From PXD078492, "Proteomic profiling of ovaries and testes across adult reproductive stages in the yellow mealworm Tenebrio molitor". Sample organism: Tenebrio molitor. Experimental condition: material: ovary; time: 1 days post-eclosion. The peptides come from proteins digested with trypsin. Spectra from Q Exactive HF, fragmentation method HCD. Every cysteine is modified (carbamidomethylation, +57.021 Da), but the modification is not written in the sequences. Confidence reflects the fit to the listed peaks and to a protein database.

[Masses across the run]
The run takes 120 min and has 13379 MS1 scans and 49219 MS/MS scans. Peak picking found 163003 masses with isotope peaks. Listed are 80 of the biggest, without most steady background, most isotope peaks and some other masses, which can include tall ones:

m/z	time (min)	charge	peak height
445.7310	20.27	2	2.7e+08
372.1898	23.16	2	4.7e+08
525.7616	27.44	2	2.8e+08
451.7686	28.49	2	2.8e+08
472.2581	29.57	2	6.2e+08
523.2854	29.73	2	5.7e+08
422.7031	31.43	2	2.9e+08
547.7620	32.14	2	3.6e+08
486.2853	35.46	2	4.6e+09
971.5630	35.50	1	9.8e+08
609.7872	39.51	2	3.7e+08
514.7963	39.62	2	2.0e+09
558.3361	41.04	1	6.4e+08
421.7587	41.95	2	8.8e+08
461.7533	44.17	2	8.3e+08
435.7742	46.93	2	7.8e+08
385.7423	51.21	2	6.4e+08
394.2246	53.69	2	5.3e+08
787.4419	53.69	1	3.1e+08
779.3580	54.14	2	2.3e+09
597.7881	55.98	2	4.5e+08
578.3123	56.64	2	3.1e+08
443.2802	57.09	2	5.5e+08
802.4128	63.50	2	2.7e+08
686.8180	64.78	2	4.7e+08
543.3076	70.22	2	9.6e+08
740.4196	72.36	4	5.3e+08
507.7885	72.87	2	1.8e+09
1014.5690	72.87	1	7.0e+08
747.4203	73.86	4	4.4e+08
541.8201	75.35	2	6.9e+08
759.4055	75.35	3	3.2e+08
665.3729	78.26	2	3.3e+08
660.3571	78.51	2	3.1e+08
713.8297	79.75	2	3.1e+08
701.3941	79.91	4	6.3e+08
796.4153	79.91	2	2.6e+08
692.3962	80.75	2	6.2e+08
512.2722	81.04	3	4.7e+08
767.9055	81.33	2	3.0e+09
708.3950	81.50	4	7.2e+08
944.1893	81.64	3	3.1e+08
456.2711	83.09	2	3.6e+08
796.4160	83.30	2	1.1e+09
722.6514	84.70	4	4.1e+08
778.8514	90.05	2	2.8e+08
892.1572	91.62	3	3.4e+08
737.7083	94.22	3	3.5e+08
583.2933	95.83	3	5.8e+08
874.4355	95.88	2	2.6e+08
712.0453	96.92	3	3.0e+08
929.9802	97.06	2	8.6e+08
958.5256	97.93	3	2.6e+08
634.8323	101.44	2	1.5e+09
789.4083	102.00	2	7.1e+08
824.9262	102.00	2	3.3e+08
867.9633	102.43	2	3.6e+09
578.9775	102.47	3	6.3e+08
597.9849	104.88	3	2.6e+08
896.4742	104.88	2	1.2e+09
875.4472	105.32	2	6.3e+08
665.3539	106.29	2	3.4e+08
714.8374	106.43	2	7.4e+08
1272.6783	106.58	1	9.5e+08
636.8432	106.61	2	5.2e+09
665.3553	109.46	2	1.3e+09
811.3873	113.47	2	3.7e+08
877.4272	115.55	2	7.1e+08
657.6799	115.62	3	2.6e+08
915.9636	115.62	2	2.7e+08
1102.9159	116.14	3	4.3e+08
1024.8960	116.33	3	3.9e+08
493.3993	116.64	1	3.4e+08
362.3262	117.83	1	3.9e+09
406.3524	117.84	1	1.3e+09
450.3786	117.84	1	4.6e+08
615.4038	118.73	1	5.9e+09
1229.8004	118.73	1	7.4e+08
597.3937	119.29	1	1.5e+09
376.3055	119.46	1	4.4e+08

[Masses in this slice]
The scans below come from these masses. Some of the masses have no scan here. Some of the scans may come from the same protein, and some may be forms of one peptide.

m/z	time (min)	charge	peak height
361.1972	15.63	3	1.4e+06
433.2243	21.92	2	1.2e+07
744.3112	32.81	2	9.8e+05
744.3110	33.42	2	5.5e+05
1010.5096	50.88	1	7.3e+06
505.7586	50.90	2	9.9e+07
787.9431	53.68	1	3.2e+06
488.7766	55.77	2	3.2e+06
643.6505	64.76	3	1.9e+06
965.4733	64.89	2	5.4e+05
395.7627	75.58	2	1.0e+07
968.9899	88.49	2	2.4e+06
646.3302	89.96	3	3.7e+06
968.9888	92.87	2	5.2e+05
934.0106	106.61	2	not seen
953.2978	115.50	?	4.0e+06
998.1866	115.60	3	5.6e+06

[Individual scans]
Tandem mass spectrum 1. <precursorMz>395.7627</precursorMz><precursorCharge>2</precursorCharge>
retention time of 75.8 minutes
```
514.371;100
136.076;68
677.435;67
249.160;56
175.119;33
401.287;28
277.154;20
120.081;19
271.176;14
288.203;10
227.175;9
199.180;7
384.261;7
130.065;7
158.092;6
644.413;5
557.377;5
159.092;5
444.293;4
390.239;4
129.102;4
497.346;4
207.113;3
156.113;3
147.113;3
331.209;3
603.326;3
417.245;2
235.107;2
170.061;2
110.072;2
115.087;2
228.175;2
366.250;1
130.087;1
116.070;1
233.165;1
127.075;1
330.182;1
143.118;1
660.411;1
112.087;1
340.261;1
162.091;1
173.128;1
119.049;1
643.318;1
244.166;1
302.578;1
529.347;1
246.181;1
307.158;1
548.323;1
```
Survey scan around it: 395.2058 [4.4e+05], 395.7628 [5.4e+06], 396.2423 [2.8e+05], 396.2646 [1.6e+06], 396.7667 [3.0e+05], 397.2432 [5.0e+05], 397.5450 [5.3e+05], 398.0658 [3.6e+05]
Matched peaks: nothing assigned
Candidate sequences: no peptide assigned

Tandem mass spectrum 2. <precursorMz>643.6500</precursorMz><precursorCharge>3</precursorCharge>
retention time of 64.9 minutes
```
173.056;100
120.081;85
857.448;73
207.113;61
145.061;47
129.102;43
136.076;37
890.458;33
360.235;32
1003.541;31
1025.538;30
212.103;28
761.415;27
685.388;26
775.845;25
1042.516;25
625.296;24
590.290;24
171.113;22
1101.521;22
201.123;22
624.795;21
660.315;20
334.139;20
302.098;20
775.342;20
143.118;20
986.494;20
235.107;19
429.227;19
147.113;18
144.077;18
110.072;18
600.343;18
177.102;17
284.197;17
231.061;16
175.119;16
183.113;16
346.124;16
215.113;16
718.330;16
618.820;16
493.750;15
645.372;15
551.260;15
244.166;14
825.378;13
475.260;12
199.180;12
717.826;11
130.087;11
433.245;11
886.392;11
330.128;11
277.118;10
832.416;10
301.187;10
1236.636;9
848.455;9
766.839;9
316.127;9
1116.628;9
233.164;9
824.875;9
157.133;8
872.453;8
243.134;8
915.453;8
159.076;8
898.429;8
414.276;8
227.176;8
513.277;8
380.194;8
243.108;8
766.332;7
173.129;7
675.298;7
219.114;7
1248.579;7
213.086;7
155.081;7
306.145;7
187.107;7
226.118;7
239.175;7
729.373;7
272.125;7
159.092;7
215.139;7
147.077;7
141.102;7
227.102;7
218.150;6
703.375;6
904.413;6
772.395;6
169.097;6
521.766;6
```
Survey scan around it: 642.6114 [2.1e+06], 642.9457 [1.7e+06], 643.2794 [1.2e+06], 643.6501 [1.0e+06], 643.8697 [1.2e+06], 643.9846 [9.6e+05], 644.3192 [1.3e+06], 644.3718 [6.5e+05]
Matched peaks:
ion	m/z
imm(F)	120.08
y1-H2O	129.10
y1-NH3	130.09
y1	147.11
a2	207.11
b2	235.11
y2	244.17
TED internal	346.12
PNPA internal	380.19
y8(2+)	429.23
y10(2+)	513.28
y12(2+)	618.82
y6	645.37
b6-H2O	675.30
y8	857.45
b8-H2O	886.39
b8	904.41
y10	1025.54
y12	1236.64
Candidate sequences:
1. SFTEDLPNPAPDTSGRPK (90%)
From: RRM domain-containing protein (GEV33_011428, A0A8J6HAT6)

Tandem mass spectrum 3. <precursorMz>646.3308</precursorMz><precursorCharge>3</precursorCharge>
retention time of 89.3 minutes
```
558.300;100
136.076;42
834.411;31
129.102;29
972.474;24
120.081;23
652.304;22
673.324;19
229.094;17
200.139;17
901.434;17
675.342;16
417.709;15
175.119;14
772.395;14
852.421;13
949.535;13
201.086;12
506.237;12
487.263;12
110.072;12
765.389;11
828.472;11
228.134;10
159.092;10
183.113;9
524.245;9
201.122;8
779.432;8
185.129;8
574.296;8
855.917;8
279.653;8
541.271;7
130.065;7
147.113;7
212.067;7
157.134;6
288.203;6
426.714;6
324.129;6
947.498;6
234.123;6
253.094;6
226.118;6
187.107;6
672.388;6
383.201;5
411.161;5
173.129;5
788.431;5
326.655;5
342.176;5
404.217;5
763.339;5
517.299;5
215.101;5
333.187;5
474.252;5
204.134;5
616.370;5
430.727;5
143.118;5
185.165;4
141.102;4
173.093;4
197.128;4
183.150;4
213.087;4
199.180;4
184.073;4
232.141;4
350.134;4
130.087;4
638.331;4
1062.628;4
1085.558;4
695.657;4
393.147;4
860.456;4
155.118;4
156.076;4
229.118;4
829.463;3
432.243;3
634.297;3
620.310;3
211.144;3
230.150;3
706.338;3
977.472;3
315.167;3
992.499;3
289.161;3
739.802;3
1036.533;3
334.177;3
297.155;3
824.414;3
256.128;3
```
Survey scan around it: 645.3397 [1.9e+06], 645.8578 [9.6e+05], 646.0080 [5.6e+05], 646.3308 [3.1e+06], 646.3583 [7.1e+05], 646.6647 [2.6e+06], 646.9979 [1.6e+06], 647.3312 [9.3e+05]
Matched peaks:
ion	m/z
imm(H)	110.07
IA-CO internal	157.13
AE-CO internal	173.09
SI-CO internal	173.13
y1	175.12
SI-H2O internal	183.11
IA internal	185.13
VD-CO internal	187.11
AE internal	201.09
SI internal	201.12
DP internal	213.09
VD internal	215.10
PQ internal	226.12
EV internal	229.12
y2	232.14
b2	253.09
y5(2+)	279.65
b3	324.13
b6(2+)	326.66
y3	333.19
b7(2+)	383.20
b4-H2O	393.15
b4	411.16
b8-H2O(2+)	417.71
b8(2+)	426.71
b9-H2O(2+)	474.25
b5-H2O	506.24
b5	524.25
y5-NH3	541.27
y5	558.30
b11-H2O(2+)	574.30
b6-H2O	634.30
b6	652.30
y6	673.32
b7	765.39
y7	772.40
b8-H2O	834.41
b8	852.42
y8	901.43
b9-H2O	947.50
y9	972.47
b10	1036.53
y10	1085.56
Candidate sequences:
1. DHASIQLSIAEVDPQTGR (99%)
From: 40S ribosomal protein S21 (GEV33_001364, A0A8J6HW79)

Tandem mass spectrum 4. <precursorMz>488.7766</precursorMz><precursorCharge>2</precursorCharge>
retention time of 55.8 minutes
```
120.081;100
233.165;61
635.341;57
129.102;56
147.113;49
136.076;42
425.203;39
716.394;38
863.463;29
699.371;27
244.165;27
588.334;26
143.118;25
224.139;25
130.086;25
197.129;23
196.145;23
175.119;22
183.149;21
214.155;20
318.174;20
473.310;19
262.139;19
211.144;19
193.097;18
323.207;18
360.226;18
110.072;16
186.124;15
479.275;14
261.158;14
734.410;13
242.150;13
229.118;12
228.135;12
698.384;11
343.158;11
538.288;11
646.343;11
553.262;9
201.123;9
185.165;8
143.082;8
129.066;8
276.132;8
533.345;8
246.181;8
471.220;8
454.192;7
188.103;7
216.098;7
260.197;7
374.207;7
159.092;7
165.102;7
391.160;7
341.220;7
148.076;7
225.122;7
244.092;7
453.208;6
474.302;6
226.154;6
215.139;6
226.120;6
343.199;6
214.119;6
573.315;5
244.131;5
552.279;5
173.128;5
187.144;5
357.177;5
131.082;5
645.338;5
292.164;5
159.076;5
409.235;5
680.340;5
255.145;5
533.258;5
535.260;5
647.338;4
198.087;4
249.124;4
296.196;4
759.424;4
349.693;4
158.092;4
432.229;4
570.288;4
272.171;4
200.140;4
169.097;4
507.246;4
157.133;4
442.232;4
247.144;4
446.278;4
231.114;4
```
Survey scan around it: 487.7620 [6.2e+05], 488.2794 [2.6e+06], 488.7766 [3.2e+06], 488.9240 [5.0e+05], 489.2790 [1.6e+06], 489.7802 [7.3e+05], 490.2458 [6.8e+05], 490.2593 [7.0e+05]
Matched peaks:
ion	m/z
imm(F)	120.08
y1-H2O	129.10
y1-NH3	130.09
y1	147.11
a2	233.17
y2	246.18
b2	261.16
DLN internal	343.16
y3-NH3	343.20
y6-H2O(2+)	349.69
QDL internal	357.18
y3	360.23
FQD internal	391.16
y7(2+)	432.23
DLNV internal	442.23
QDLN internal	471.22
y4	473.31
y5	588.33
y6-H2O	698.38
y6-NH3	699.37
y6	716.39
y7	863.46
Candidate sequences:
1. IFQDLNVK (99%)
From: RRM domain-containing protein (GEV33_011428, A0A8J6HAT6)

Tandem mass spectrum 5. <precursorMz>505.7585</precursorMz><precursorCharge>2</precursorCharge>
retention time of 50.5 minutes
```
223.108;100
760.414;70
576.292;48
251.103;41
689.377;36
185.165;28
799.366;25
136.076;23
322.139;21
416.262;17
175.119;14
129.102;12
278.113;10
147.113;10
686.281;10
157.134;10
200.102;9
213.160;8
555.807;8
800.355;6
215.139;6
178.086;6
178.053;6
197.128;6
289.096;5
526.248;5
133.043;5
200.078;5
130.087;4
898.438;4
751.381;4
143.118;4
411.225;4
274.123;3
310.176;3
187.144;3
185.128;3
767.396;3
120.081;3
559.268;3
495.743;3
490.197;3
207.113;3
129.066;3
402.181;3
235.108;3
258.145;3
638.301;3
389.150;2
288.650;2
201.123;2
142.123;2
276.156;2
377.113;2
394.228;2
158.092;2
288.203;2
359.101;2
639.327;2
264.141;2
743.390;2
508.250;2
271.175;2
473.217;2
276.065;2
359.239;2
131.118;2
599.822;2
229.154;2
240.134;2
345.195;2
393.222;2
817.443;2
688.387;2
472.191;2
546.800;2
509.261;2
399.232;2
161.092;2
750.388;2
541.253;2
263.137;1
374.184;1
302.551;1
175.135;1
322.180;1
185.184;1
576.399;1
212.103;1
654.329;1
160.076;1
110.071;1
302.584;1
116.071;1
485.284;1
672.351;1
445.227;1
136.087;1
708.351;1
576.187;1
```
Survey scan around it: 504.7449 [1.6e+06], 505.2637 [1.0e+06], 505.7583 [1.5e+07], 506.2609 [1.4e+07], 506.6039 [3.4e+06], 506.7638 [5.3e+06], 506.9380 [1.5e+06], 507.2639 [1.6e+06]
Matched peaks:
ion	m/z
GA internal	129.07
imm(C(cam))	133.04
imm(Y)	136.08
AL-CO internal	157.13
y1-NH3	158.09
y1	175.12
AL internal	185.13
YA-CO internal	207.11
a2	223.11
YA internal	235.11
b2	251.10
y2-NH3	271.18
LC internal	274.12
y2	288.20
y5(2+)	288.65
CGA internal	289.10
b3	322.14
y6(2+)	345.20
y3	359.24
y4-NH3	399.23
ALCG internal	402.18
y4	416.26
y5-NH3	559.27
y5	576.29
y6-NH3	672.35
y6	689.38
y7-NH3	743.39
y7	760.41
Candidate sequences:
1. SYALCGAIR (99%)
From: 40S ribosomal protein S21 (GEV33_001364, A0A8J6HW79)

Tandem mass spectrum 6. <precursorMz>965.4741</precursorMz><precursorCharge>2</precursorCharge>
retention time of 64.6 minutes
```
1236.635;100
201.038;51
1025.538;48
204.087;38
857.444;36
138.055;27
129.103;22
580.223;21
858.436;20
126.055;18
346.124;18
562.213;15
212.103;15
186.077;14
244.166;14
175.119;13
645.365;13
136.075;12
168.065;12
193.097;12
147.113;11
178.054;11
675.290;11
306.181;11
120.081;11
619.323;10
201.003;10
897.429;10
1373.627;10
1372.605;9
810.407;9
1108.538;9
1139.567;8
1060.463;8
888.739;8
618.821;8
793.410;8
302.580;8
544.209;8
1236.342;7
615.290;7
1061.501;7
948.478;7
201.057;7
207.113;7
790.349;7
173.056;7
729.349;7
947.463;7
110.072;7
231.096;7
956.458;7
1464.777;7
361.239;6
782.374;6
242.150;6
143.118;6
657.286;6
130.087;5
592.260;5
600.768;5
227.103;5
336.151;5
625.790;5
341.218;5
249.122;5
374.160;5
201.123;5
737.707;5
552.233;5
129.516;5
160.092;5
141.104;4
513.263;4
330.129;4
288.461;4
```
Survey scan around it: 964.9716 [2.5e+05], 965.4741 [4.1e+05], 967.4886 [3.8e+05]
Matched peaks:
ion	m/z
imm(F)	120.08
y1-H2O	129.10
y1-NH3	130.09
y1	147.11
a2	207.11
y2	244.17
b3	336.15
TED internal	346.12
y10(2+)	513.26
b5-H2O	562.21
b5	580.22
y12(2+)	618.82
y12(2+) 13C	619.32
y6	645.37
b6-H2O	675.29
b7	790.35
y8	857.44
prec-NH3(2+)	956.46
y10	1025.54
y11	1139.57
y12	1236.64
Candidate sequences:
1. SFTEDLPNPAPDTSGRPK isolated at M+1 (99%)
From: RRM domain-containing protein (GEV33_011428, A0A8J6HAT6)

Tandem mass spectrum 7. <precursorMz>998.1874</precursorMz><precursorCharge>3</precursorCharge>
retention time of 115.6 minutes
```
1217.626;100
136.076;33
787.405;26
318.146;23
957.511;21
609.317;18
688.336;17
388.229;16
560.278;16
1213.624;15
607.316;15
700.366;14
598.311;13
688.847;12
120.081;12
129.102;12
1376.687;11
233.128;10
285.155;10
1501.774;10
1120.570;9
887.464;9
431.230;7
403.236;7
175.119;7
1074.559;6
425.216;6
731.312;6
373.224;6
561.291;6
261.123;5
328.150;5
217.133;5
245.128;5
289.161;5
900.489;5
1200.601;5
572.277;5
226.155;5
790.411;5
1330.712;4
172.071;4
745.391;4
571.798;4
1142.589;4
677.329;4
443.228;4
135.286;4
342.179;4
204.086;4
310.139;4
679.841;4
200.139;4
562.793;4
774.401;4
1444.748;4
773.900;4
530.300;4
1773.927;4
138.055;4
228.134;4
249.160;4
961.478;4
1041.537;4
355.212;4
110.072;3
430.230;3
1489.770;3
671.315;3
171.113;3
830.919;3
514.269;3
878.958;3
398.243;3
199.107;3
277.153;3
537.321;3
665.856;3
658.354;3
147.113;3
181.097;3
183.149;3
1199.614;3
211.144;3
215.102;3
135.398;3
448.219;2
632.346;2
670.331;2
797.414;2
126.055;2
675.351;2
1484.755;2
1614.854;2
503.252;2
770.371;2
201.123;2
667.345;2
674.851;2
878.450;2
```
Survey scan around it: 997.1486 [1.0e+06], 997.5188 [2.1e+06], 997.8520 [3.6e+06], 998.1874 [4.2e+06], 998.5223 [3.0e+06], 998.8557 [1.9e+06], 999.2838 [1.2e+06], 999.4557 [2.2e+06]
Matched peaks:
ion	m/z
imm(F)	120.08
imm(Y)	136.08
IG internal	171.11
GN internal	172.07
y1	175.12
PT-H2O internal	181.10
LP-CO internal	183.15
PT internal	199.11
NL-CO internal	200.14
LP internal	211.14
DV internal	215.10
PF-CO internal	217.13
b2	226.16
NL internal	228.13
PY-CO internal	233.13
PF internal	245.13
YI-CO internal	249.16
PY internal	261.12
YI internal	277.15
IGN internal	285.16
y2	289.16
PTE-H2O internal	310.14
PYG internal	318.15
PTE internal	328.15
PFP internal	342.18
b3-H2O	355.21
b3	373.22
y3	388.23
LPYG internal	431.23
PFPT internal	443.23
YIGN internal	448.22
y4	503.25
PPFTA internal	514.27
PYGIV internal	530.30
y5	560.28
b10-H2O(2+)	562.79
b10(2+)	571.80
b11-H2O(2+)	598.31
b11(2+)	607.32
y11(2+)	609.32
PYGIVQ internal	658.35
y12(2+)	665.86
y6-H2O	670.33
y6-NH3	671.32
PPFTAY internal	677.33
b12-H2O(2+)	679.84
y6	688.34
b12(2+)	688.85
b6	700.37
b13(2+)	745.39
y7-NH3	770.37
b14(2+)	773.90
b14(2+) 13C	774.40
y7	787.41
b7	797.41
b15(2+)	830.92
b16-H2O(2+)	878.45
b16-NH3(2+)	878.96
b16(2+)	887.46
y8	900.49
y9	957.51
b9	1041.54
y10	1120.57
b10	1142.59
y11-H2O	1199.61
y11-NH3	1200.60
b11	1213.62
y11	1217.63
y12	1330.71
b12	1376.69
y13	1444.75
y14-NH3	1484.76
b13	1489.77
y14	1501.77
y15	1614.85
b16	1773.93
Candidate sequences:
1. KPFPTEPPFTAYIGNLPYGIVQGDVNR isolated at M+2 (99%)
From: RRM domain-containing protein (GEV33_011428, A0A8J6HAT6)

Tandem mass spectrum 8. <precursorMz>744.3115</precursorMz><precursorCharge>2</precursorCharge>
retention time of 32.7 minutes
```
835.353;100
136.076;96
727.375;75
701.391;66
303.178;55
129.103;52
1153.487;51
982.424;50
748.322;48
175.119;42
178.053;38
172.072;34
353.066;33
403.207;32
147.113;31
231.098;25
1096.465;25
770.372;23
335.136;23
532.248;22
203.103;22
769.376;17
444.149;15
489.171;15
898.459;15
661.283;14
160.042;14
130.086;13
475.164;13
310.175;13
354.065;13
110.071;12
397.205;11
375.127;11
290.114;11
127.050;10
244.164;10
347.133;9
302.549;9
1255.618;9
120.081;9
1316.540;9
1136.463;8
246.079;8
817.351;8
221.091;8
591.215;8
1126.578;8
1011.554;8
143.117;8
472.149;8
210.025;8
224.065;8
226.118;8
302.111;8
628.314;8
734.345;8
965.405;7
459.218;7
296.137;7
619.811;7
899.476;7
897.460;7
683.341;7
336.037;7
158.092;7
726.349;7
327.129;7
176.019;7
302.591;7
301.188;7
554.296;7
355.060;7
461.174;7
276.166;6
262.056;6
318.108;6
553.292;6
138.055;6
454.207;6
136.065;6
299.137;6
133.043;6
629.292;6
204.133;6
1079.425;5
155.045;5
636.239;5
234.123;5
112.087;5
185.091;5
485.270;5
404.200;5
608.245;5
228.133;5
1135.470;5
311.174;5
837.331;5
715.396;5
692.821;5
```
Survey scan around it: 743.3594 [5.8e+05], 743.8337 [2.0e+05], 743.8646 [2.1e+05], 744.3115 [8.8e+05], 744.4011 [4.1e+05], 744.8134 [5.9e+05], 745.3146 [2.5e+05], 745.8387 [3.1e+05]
Matched peaks:
ion	m/z
imm(R-NH3)	112.09
imm(F)	120.08
imm(Y)	136.08
b2-NH3	155.05
y1-NH3	158.09
b2	172.07
y1	175.12
YG internal	221.09
b3-NH3	318.11
b3	335.14
b4-NH3	375.13
y4	403.21
b5-NH3	489.17
y5	532.25
b6-NH3	636.24
y7	748.32
y8-H2O	817.35
y8	835.35
y9-NH3	965.41
y9	982.42
y10	1096.47
y11-H2O	1135.47
y11-NH3	1136.46
y11	1153.49
y12	1316.54
Candidate sequences:
1. GNYGNFSSEEGGNR (99%)
From: RRM domain-containing protein (GEV33_011428, A0A8J6HAT6)

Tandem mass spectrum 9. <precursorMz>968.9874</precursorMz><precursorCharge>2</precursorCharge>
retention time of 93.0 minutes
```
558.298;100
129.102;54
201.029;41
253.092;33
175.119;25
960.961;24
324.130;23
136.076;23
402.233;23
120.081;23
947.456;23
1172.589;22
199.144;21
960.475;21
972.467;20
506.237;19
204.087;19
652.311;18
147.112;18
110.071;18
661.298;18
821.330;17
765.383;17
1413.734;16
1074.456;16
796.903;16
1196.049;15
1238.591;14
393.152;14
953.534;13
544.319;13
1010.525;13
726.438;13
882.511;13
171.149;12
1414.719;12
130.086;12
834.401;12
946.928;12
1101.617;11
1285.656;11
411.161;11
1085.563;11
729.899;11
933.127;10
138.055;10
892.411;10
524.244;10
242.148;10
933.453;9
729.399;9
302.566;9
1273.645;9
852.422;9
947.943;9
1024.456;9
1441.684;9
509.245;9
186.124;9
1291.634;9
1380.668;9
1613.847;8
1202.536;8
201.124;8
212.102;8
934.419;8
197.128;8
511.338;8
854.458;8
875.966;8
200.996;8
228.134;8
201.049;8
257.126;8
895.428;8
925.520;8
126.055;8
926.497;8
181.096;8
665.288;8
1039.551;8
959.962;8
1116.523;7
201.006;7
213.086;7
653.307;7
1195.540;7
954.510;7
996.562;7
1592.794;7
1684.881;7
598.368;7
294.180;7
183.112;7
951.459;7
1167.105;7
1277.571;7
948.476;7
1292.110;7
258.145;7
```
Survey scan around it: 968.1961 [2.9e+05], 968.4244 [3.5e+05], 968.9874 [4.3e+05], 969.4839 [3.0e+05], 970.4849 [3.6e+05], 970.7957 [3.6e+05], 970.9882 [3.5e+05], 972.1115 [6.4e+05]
Same neutral mass as scan 3, at another charge, but 4 min later. Recurring here: that scan's b5, b6, b7, b8, y1, y5, y9 and y10.
Matched peaks:
ion	m/z
imm(H)	110.07
y1	175.12
b2	253.09
b3	324.13
b4-H2O	393.15
b4	411.16
b5-H2O	506.24
b5	524.24
y5	558.30
b6	652.31
b7	765.38
b8-H2O	834.40
b8	852.42
b9-NH3	948.48
prec-NH3(2+)	960.48
y9	972.47
y10	1085.56
y11	1172.59
y12	1285.66
y13	1413.73
y15	1613.85
y16	1684.88
Candidate sequences:
1. DHASIQLSIAEVDPQTGR (99%)
From: 40S ribosomal protein S21 (GEV33_001364, A0A8J6HW79)

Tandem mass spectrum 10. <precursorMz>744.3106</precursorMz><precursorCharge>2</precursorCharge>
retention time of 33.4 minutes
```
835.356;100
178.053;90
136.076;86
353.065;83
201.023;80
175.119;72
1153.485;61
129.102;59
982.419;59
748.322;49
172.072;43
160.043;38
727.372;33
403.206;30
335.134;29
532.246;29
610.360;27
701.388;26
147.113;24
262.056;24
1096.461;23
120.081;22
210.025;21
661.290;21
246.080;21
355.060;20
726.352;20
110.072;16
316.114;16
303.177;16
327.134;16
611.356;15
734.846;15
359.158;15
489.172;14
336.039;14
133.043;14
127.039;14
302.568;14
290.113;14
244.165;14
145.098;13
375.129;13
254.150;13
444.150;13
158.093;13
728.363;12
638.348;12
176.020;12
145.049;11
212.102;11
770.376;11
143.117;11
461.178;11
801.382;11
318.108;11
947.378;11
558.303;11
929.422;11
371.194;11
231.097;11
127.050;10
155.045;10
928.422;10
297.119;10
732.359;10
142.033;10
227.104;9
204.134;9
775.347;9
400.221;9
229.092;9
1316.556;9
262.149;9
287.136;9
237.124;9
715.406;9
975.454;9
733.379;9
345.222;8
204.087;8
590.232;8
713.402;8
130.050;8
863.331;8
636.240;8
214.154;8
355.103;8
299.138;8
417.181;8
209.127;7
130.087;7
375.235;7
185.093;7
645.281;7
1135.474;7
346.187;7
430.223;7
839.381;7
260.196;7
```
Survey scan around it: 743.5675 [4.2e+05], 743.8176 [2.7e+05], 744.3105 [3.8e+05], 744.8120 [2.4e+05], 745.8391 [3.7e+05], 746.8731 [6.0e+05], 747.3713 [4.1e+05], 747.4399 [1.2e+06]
The same precursor as scan 8. Shared peaks include scan 8's y4, y5, y7, y8, y9, y10, y11 and y12.
Matched peaks:
ion	m/z
imm(F)	120.08
imm(Y)	136.08
b2-NH3	155.05
y1-NH3	158.09
b2	172.07
y1	175.12
GGN internal	229.09
EEG internal	316.11
b3-NH3	318.11
b3	335.13
y3	346.19
b4-NH3	375.13
y4	403.21
b5-NH3	489.17
y5	532.25
b6-NH3	636.24
y6	661.29
y7	748.32
y8	835.36
y9	982.42
y10	1096.46
y11-H2O	1135.47
y11	1153.49
y12	1316.56
Candidate sequences:
1. GNYGNFSSEEGGNR (99%)
From: RRM domain-containing protein (GEV33_011428, A0A8J6HAT6)

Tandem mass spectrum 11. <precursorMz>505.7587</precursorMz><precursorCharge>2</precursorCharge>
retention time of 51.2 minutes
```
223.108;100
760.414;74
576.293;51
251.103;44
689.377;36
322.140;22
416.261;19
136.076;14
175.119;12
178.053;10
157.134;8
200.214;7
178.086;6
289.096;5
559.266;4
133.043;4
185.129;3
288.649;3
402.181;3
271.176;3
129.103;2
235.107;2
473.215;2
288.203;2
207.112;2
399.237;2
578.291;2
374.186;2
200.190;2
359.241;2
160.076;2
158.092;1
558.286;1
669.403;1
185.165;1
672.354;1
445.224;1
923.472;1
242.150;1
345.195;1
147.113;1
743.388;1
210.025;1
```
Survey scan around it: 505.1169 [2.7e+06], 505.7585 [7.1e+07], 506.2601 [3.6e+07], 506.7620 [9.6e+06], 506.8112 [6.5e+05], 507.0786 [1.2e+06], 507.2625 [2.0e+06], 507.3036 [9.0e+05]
The same precursor as scan 5. Shared peaks include that scan's y2, y3, y4, y5, y5(2+), y6, y6(2+) and y7.
Matched peaks:
ion	m/z
imm(C(cam))	133.04
imm(Y)	136.08
AL-CO internal	157.13
y1-NH3	158.09
y1	175.12
AL internal	185.13
YA-CO internal	207.11
a2	223.11
YA internal	235.11
GAI internal	242.15
b2	251.10
y2-NH3	271.18
y2	288.20
y5(2+)	288.65
CGA internal	289.10
b3	322.14
y6(2+)	345.20
y3	359.24
y4-NH3	399.24
ALCG internal	402.18
y4	416.26
y5-NH3	559.27
y5	576.29
y6-NH3	672.35
y6	689.38
y7-NH3	743.39
y7	760.41
y8	923.47
Candidate sequences:
1. SYALCGAIR (99%)
From: 40S ribosomal protein S21 (GEV33_001364, A0A8J6HW79)

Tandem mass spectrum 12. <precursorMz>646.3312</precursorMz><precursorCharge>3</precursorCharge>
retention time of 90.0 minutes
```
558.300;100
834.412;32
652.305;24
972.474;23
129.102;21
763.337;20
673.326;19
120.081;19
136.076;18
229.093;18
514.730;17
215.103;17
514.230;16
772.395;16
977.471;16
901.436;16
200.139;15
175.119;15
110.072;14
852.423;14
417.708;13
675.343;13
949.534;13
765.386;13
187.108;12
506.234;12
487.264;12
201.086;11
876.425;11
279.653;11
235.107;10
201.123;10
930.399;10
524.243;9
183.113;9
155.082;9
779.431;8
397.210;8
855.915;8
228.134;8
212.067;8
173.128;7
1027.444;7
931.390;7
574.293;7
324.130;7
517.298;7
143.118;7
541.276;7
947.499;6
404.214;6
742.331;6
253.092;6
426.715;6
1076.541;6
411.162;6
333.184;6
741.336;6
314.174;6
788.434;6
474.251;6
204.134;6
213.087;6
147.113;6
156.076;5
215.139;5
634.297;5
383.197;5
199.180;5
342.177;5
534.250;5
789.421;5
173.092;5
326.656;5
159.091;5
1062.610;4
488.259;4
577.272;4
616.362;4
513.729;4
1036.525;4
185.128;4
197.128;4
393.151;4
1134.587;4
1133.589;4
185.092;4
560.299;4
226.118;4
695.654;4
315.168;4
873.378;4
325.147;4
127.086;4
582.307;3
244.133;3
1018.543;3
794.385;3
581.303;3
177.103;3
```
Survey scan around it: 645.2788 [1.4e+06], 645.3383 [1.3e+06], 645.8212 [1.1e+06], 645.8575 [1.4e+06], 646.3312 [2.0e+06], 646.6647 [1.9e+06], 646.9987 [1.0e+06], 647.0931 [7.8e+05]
The same precursor as scan 3. The peaks in common include scan 3's y1, y3, y5, y5(2+), y6, y7, y8 and y9.
Matched peaks:
ion	m/z
imm(H)	110.07
AE-CO internal	173.09
SI-CO internal	173.13
y1	175.12
SI-H2O internal	183.11
DP-CO internal	185.09
IA internal	185.13
VD-CO internal	187.11
AE internal	201.09
SI internal	201.12
DP internal	213.09
VD internal	215.10
PQ internal	226.12
b2	253.09
y5(2+)	279.65
IAE internal	314.17
b3	324.13
b6(2+)	326.66
y3	333.18
b7(2+)	383.20
b4-H2O	393.15
b4	411.16
b8-H2O(2+)	417.71
b8(2+)	426.72
b9-H2O(2+)	474.25
b5-H2O	506.23
b5	524.24
y5-NH3	541.28
y5	558.30
b11-H2O(2+)	574.29
b6-H2O	634.30
b6	652.31
y6	673.33
b7	765.39
y7	772.40
b15-NH3(2+)	794.39
b8-H2O	834.41
b8	852.42
y8	901.44
b9-H2O	947.50
y9	972.47
Candidate sequences:
1. DHASIQLSIAEVDPQTGR (99%)
From: 40S ribosomal protein S21 (GEV33_001364, A0A8J6HW79)

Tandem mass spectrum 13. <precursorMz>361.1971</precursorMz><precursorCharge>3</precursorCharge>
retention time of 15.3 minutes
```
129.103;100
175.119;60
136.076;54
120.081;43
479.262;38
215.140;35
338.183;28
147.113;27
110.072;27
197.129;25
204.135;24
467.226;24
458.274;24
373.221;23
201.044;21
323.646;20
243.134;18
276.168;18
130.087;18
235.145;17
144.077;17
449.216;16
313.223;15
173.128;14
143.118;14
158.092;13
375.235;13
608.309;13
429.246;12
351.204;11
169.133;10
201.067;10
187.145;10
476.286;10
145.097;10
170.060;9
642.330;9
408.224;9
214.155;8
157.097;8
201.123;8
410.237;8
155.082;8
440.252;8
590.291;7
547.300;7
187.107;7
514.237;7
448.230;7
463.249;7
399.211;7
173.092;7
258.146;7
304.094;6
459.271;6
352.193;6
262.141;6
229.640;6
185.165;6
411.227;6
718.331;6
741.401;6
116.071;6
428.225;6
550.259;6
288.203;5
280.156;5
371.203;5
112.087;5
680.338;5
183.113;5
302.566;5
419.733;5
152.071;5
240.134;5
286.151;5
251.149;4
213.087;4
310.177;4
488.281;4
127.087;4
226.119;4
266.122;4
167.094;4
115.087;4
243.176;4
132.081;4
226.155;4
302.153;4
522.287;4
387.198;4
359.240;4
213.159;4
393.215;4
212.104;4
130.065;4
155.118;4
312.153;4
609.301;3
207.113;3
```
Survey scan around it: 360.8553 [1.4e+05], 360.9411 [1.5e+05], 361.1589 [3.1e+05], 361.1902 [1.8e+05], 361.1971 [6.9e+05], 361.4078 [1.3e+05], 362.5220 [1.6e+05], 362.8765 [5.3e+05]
Matched peaks: nothing assigned
Candidate sequences: none found

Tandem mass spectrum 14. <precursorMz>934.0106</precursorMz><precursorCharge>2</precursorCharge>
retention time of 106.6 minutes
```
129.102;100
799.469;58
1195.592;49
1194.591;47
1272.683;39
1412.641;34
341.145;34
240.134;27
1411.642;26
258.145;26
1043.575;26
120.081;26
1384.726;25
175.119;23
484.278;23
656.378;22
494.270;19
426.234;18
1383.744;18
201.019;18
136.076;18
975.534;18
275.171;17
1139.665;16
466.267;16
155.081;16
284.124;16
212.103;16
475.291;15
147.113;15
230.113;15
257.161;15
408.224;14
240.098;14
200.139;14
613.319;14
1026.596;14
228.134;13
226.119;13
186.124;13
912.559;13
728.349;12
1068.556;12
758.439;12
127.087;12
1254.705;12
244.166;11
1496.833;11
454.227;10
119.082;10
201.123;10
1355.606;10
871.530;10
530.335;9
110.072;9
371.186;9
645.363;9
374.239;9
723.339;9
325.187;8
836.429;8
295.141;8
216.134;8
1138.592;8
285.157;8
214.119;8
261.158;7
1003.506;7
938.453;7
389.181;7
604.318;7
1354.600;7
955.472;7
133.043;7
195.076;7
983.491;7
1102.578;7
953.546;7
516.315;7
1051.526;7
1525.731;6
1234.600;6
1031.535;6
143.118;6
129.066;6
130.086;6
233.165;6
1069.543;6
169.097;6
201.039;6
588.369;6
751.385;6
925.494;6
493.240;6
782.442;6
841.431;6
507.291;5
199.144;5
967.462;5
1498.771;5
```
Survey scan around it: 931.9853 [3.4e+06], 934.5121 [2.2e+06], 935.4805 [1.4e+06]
Matched peaks:
ion	m/z
y1-H2O	129.10
y1-NH3	130.09
y1	147.11
y2-H2O	257.16
y2-NH3	258.15
y2	275.17
NLP internal	325.19
b3	371.19
y3	374.24
PNLT internal	426.23
b4-H2O	466.27
y4	475.29
b4	484.28
y5	588.37
b5	613.32
b6	728.35
y7-NH3	782.44
y7	799.47
b7	841.43
y8	912.56
prec-NH3(2+)	925.49
b8-NH3	938.45
b8	955.47
y9	1026.60
b9-NH3	1051.53
b9	1068.56
y10	1139.67
y11	1254.71
y12	1383.74
y13	1496.83
Candidate sequences:
1. [Acetyl]-AEKLEDLNLPNLTVQK (99%)
From: DNA polymerase epsilon subunit 3 (GEV33_010662, A0A8J6HCW6)

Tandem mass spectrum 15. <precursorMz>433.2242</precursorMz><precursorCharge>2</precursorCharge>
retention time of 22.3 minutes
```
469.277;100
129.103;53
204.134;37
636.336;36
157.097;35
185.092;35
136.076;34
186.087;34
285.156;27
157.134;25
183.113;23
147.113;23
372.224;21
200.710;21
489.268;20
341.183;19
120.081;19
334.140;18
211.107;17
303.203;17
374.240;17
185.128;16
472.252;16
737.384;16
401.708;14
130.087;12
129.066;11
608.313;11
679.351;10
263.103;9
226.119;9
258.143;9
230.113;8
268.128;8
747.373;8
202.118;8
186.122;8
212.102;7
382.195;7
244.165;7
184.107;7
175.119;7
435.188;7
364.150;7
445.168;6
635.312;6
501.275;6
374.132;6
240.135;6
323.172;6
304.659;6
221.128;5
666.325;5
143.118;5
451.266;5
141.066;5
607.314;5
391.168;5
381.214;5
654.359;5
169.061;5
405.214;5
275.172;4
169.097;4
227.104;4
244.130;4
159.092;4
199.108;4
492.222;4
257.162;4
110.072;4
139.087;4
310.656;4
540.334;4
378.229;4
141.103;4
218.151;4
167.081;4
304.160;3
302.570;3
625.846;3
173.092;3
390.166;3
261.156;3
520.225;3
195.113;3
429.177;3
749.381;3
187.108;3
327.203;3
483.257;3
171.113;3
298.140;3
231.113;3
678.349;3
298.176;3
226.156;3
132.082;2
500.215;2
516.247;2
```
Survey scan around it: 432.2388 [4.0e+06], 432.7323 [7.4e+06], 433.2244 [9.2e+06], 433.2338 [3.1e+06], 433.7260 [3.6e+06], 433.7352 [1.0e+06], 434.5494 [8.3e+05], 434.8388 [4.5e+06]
Matched peaks: nothing assigned
Candidate sequences: unassigned

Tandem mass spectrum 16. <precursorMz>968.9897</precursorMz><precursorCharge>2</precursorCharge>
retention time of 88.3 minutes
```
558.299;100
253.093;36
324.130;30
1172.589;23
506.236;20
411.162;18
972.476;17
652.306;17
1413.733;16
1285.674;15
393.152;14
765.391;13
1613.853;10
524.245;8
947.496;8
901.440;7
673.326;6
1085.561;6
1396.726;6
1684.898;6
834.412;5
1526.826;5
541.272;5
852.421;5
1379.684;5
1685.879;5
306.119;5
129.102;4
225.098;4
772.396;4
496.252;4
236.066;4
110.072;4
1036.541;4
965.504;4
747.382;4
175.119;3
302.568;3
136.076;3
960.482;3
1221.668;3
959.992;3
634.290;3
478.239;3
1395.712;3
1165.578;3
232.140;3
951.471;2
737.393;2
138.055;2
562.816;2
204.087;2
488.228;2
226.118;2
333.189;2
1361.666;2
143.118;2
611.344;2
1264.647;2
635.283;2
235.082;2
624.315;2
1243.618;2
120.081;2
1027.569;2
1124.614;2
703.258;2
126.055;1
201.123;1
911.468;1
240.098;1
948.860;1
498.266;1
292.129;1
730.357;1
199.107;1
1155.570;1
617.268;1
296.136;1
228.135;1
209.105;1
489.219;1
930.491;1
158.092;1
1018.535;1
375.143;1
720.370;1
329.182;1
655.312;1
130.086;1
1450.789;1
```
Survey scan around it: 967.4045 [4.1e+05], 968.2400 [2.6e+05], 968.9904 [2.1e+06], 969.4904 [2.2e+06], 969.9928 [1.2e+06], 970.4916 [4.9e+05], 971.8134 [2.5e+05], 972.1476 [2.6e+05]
Same precursor as scan 9, but 5 min earlier. Shared peaks include scan 9's y5, y9, y10, y11, y12, y13, y15 and y16.
Matched peaks:
ion	m/z
imm(H)	110.07
y1-NH3	158.09
y1	175.12
SI internal	201.12
HA internal	209.11
a2	225.10
PQ internal	226.12
y2	232.14
b2-H2O	235.08
b2	253.09
a3	296.14
b3-H2O	306.12
b3	324.13
SIQ internal	329.18
y3	333.19
b4-H2O	393.15
b4	411.16
a5	496.25
b5-H2O	506.24
b5	524.25
y5-NH3	541.27
y5	558.30
b12-NH3(2+)	624.32
b6-H2O	634.29
b6-NH3	635.28
b6	652.31
y6-H2O	655.31
y6	673.33
b14-NH3(2+)	730.36
a7	737.39
b7-H2O	747.38
b7	765.39
y7	772.40
b8-H2O	834.41
b8	852.42
y8	901.44
y17(2+)	911.47
b9-H2O	947.50
prec-H2O(2+)	959.99
prec-NH3(2+)	960.48
b9	965.50
y9	972.48
b10-H2O	1018.54
b10	1036.54
y10	1085.56
y11-NH3	1155.57
b11	1165.58
y11	1172.59
b12	1264.65
y12	1285.67
b13-H2O	1361.67
b13	1379.68
y13-H2O	1395.71
y13	1413.73
y14	1526.83
y15	1613.85
y16	1684.90
Candidate sequences:
1. DHASIQLSIAEVDPQTGR (99%)
From: 40S ribosomal protein S21 (GEV33_001364, A0A8J6HW79)

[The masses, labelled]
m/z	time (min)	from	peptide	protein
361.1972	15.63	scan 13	not assigned	-
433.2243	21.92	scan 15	not assigned	-
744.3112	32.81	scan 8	GNYGNFSSEEGGNR	RRM domain-containing protein (A0A8J6HAT6)
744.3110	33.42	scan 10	GNYGNFSSEEGGNR	RRM domain-containing protein (A0A8J6HAT6)
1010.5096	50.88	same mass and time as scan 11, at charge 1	SYALCGAIR	40S ribosomal protein S21 (A0A8J6HW79)
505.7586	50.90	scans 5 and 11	SYALCGAIR	40S ribosomal protein S21 (A0A8J6HW79)
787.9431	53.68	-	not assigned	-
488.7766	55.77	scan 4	IFQDLNVK	RRM domain-containing protein (A0A8J6HAT6)
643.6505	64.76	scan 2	SFTEDLPNPAPDTSGRPK	RRM domain-containing protein (A0A8J6HAT6)
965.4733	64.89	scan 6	SFTEDLPNPAPDTSGRPK isolated at M+1	RRM domain-containing protein (A0A8J6HAT6)
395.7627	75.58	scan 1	not assigned	-
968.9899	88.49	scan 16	DHASIQLSIAEVDPQTGR	40S ribosomal protein S21 (A0A8J6HW79)
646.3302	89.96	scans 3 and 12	DHASIQLSIAEVDPQTGR	40S ribosomal protein S21 (A0A8J6HW79)
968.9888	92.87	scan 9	DHASIQLSIAEVDPQTGR	40S ribosomal protein S21 (A0A8J6HW79)
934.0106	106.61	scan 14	[Acetyl]-AEKLEDLNLPNLTVQK	DNA polymerase epsilon subunit 3 (A0A8J6HCW6)
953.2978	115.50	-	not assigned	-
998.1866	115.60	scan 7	KPFPTEPPFTAYIGNLPYGIVQGDVNR isolated at M+2	RRM domain-containing protein (A0A8J6HAT6)

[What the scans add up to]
- Scans 2, 4, 6, 7, 8 and 10: 4 peptides of RRM domain-containing protein (GEV33_011428, A0A8J6HAT6). These scans cover residues 28-62, 175-188 and 218-235 of its 274 residues.
- Scans 3, 5, 9, 11, 12 and 16: 2 peptides of 40S ribosomal protein S21 (GEV33_001364, A0A8J6HW79). These scans cover residues 28-45 and 52-60 of its 83 residues.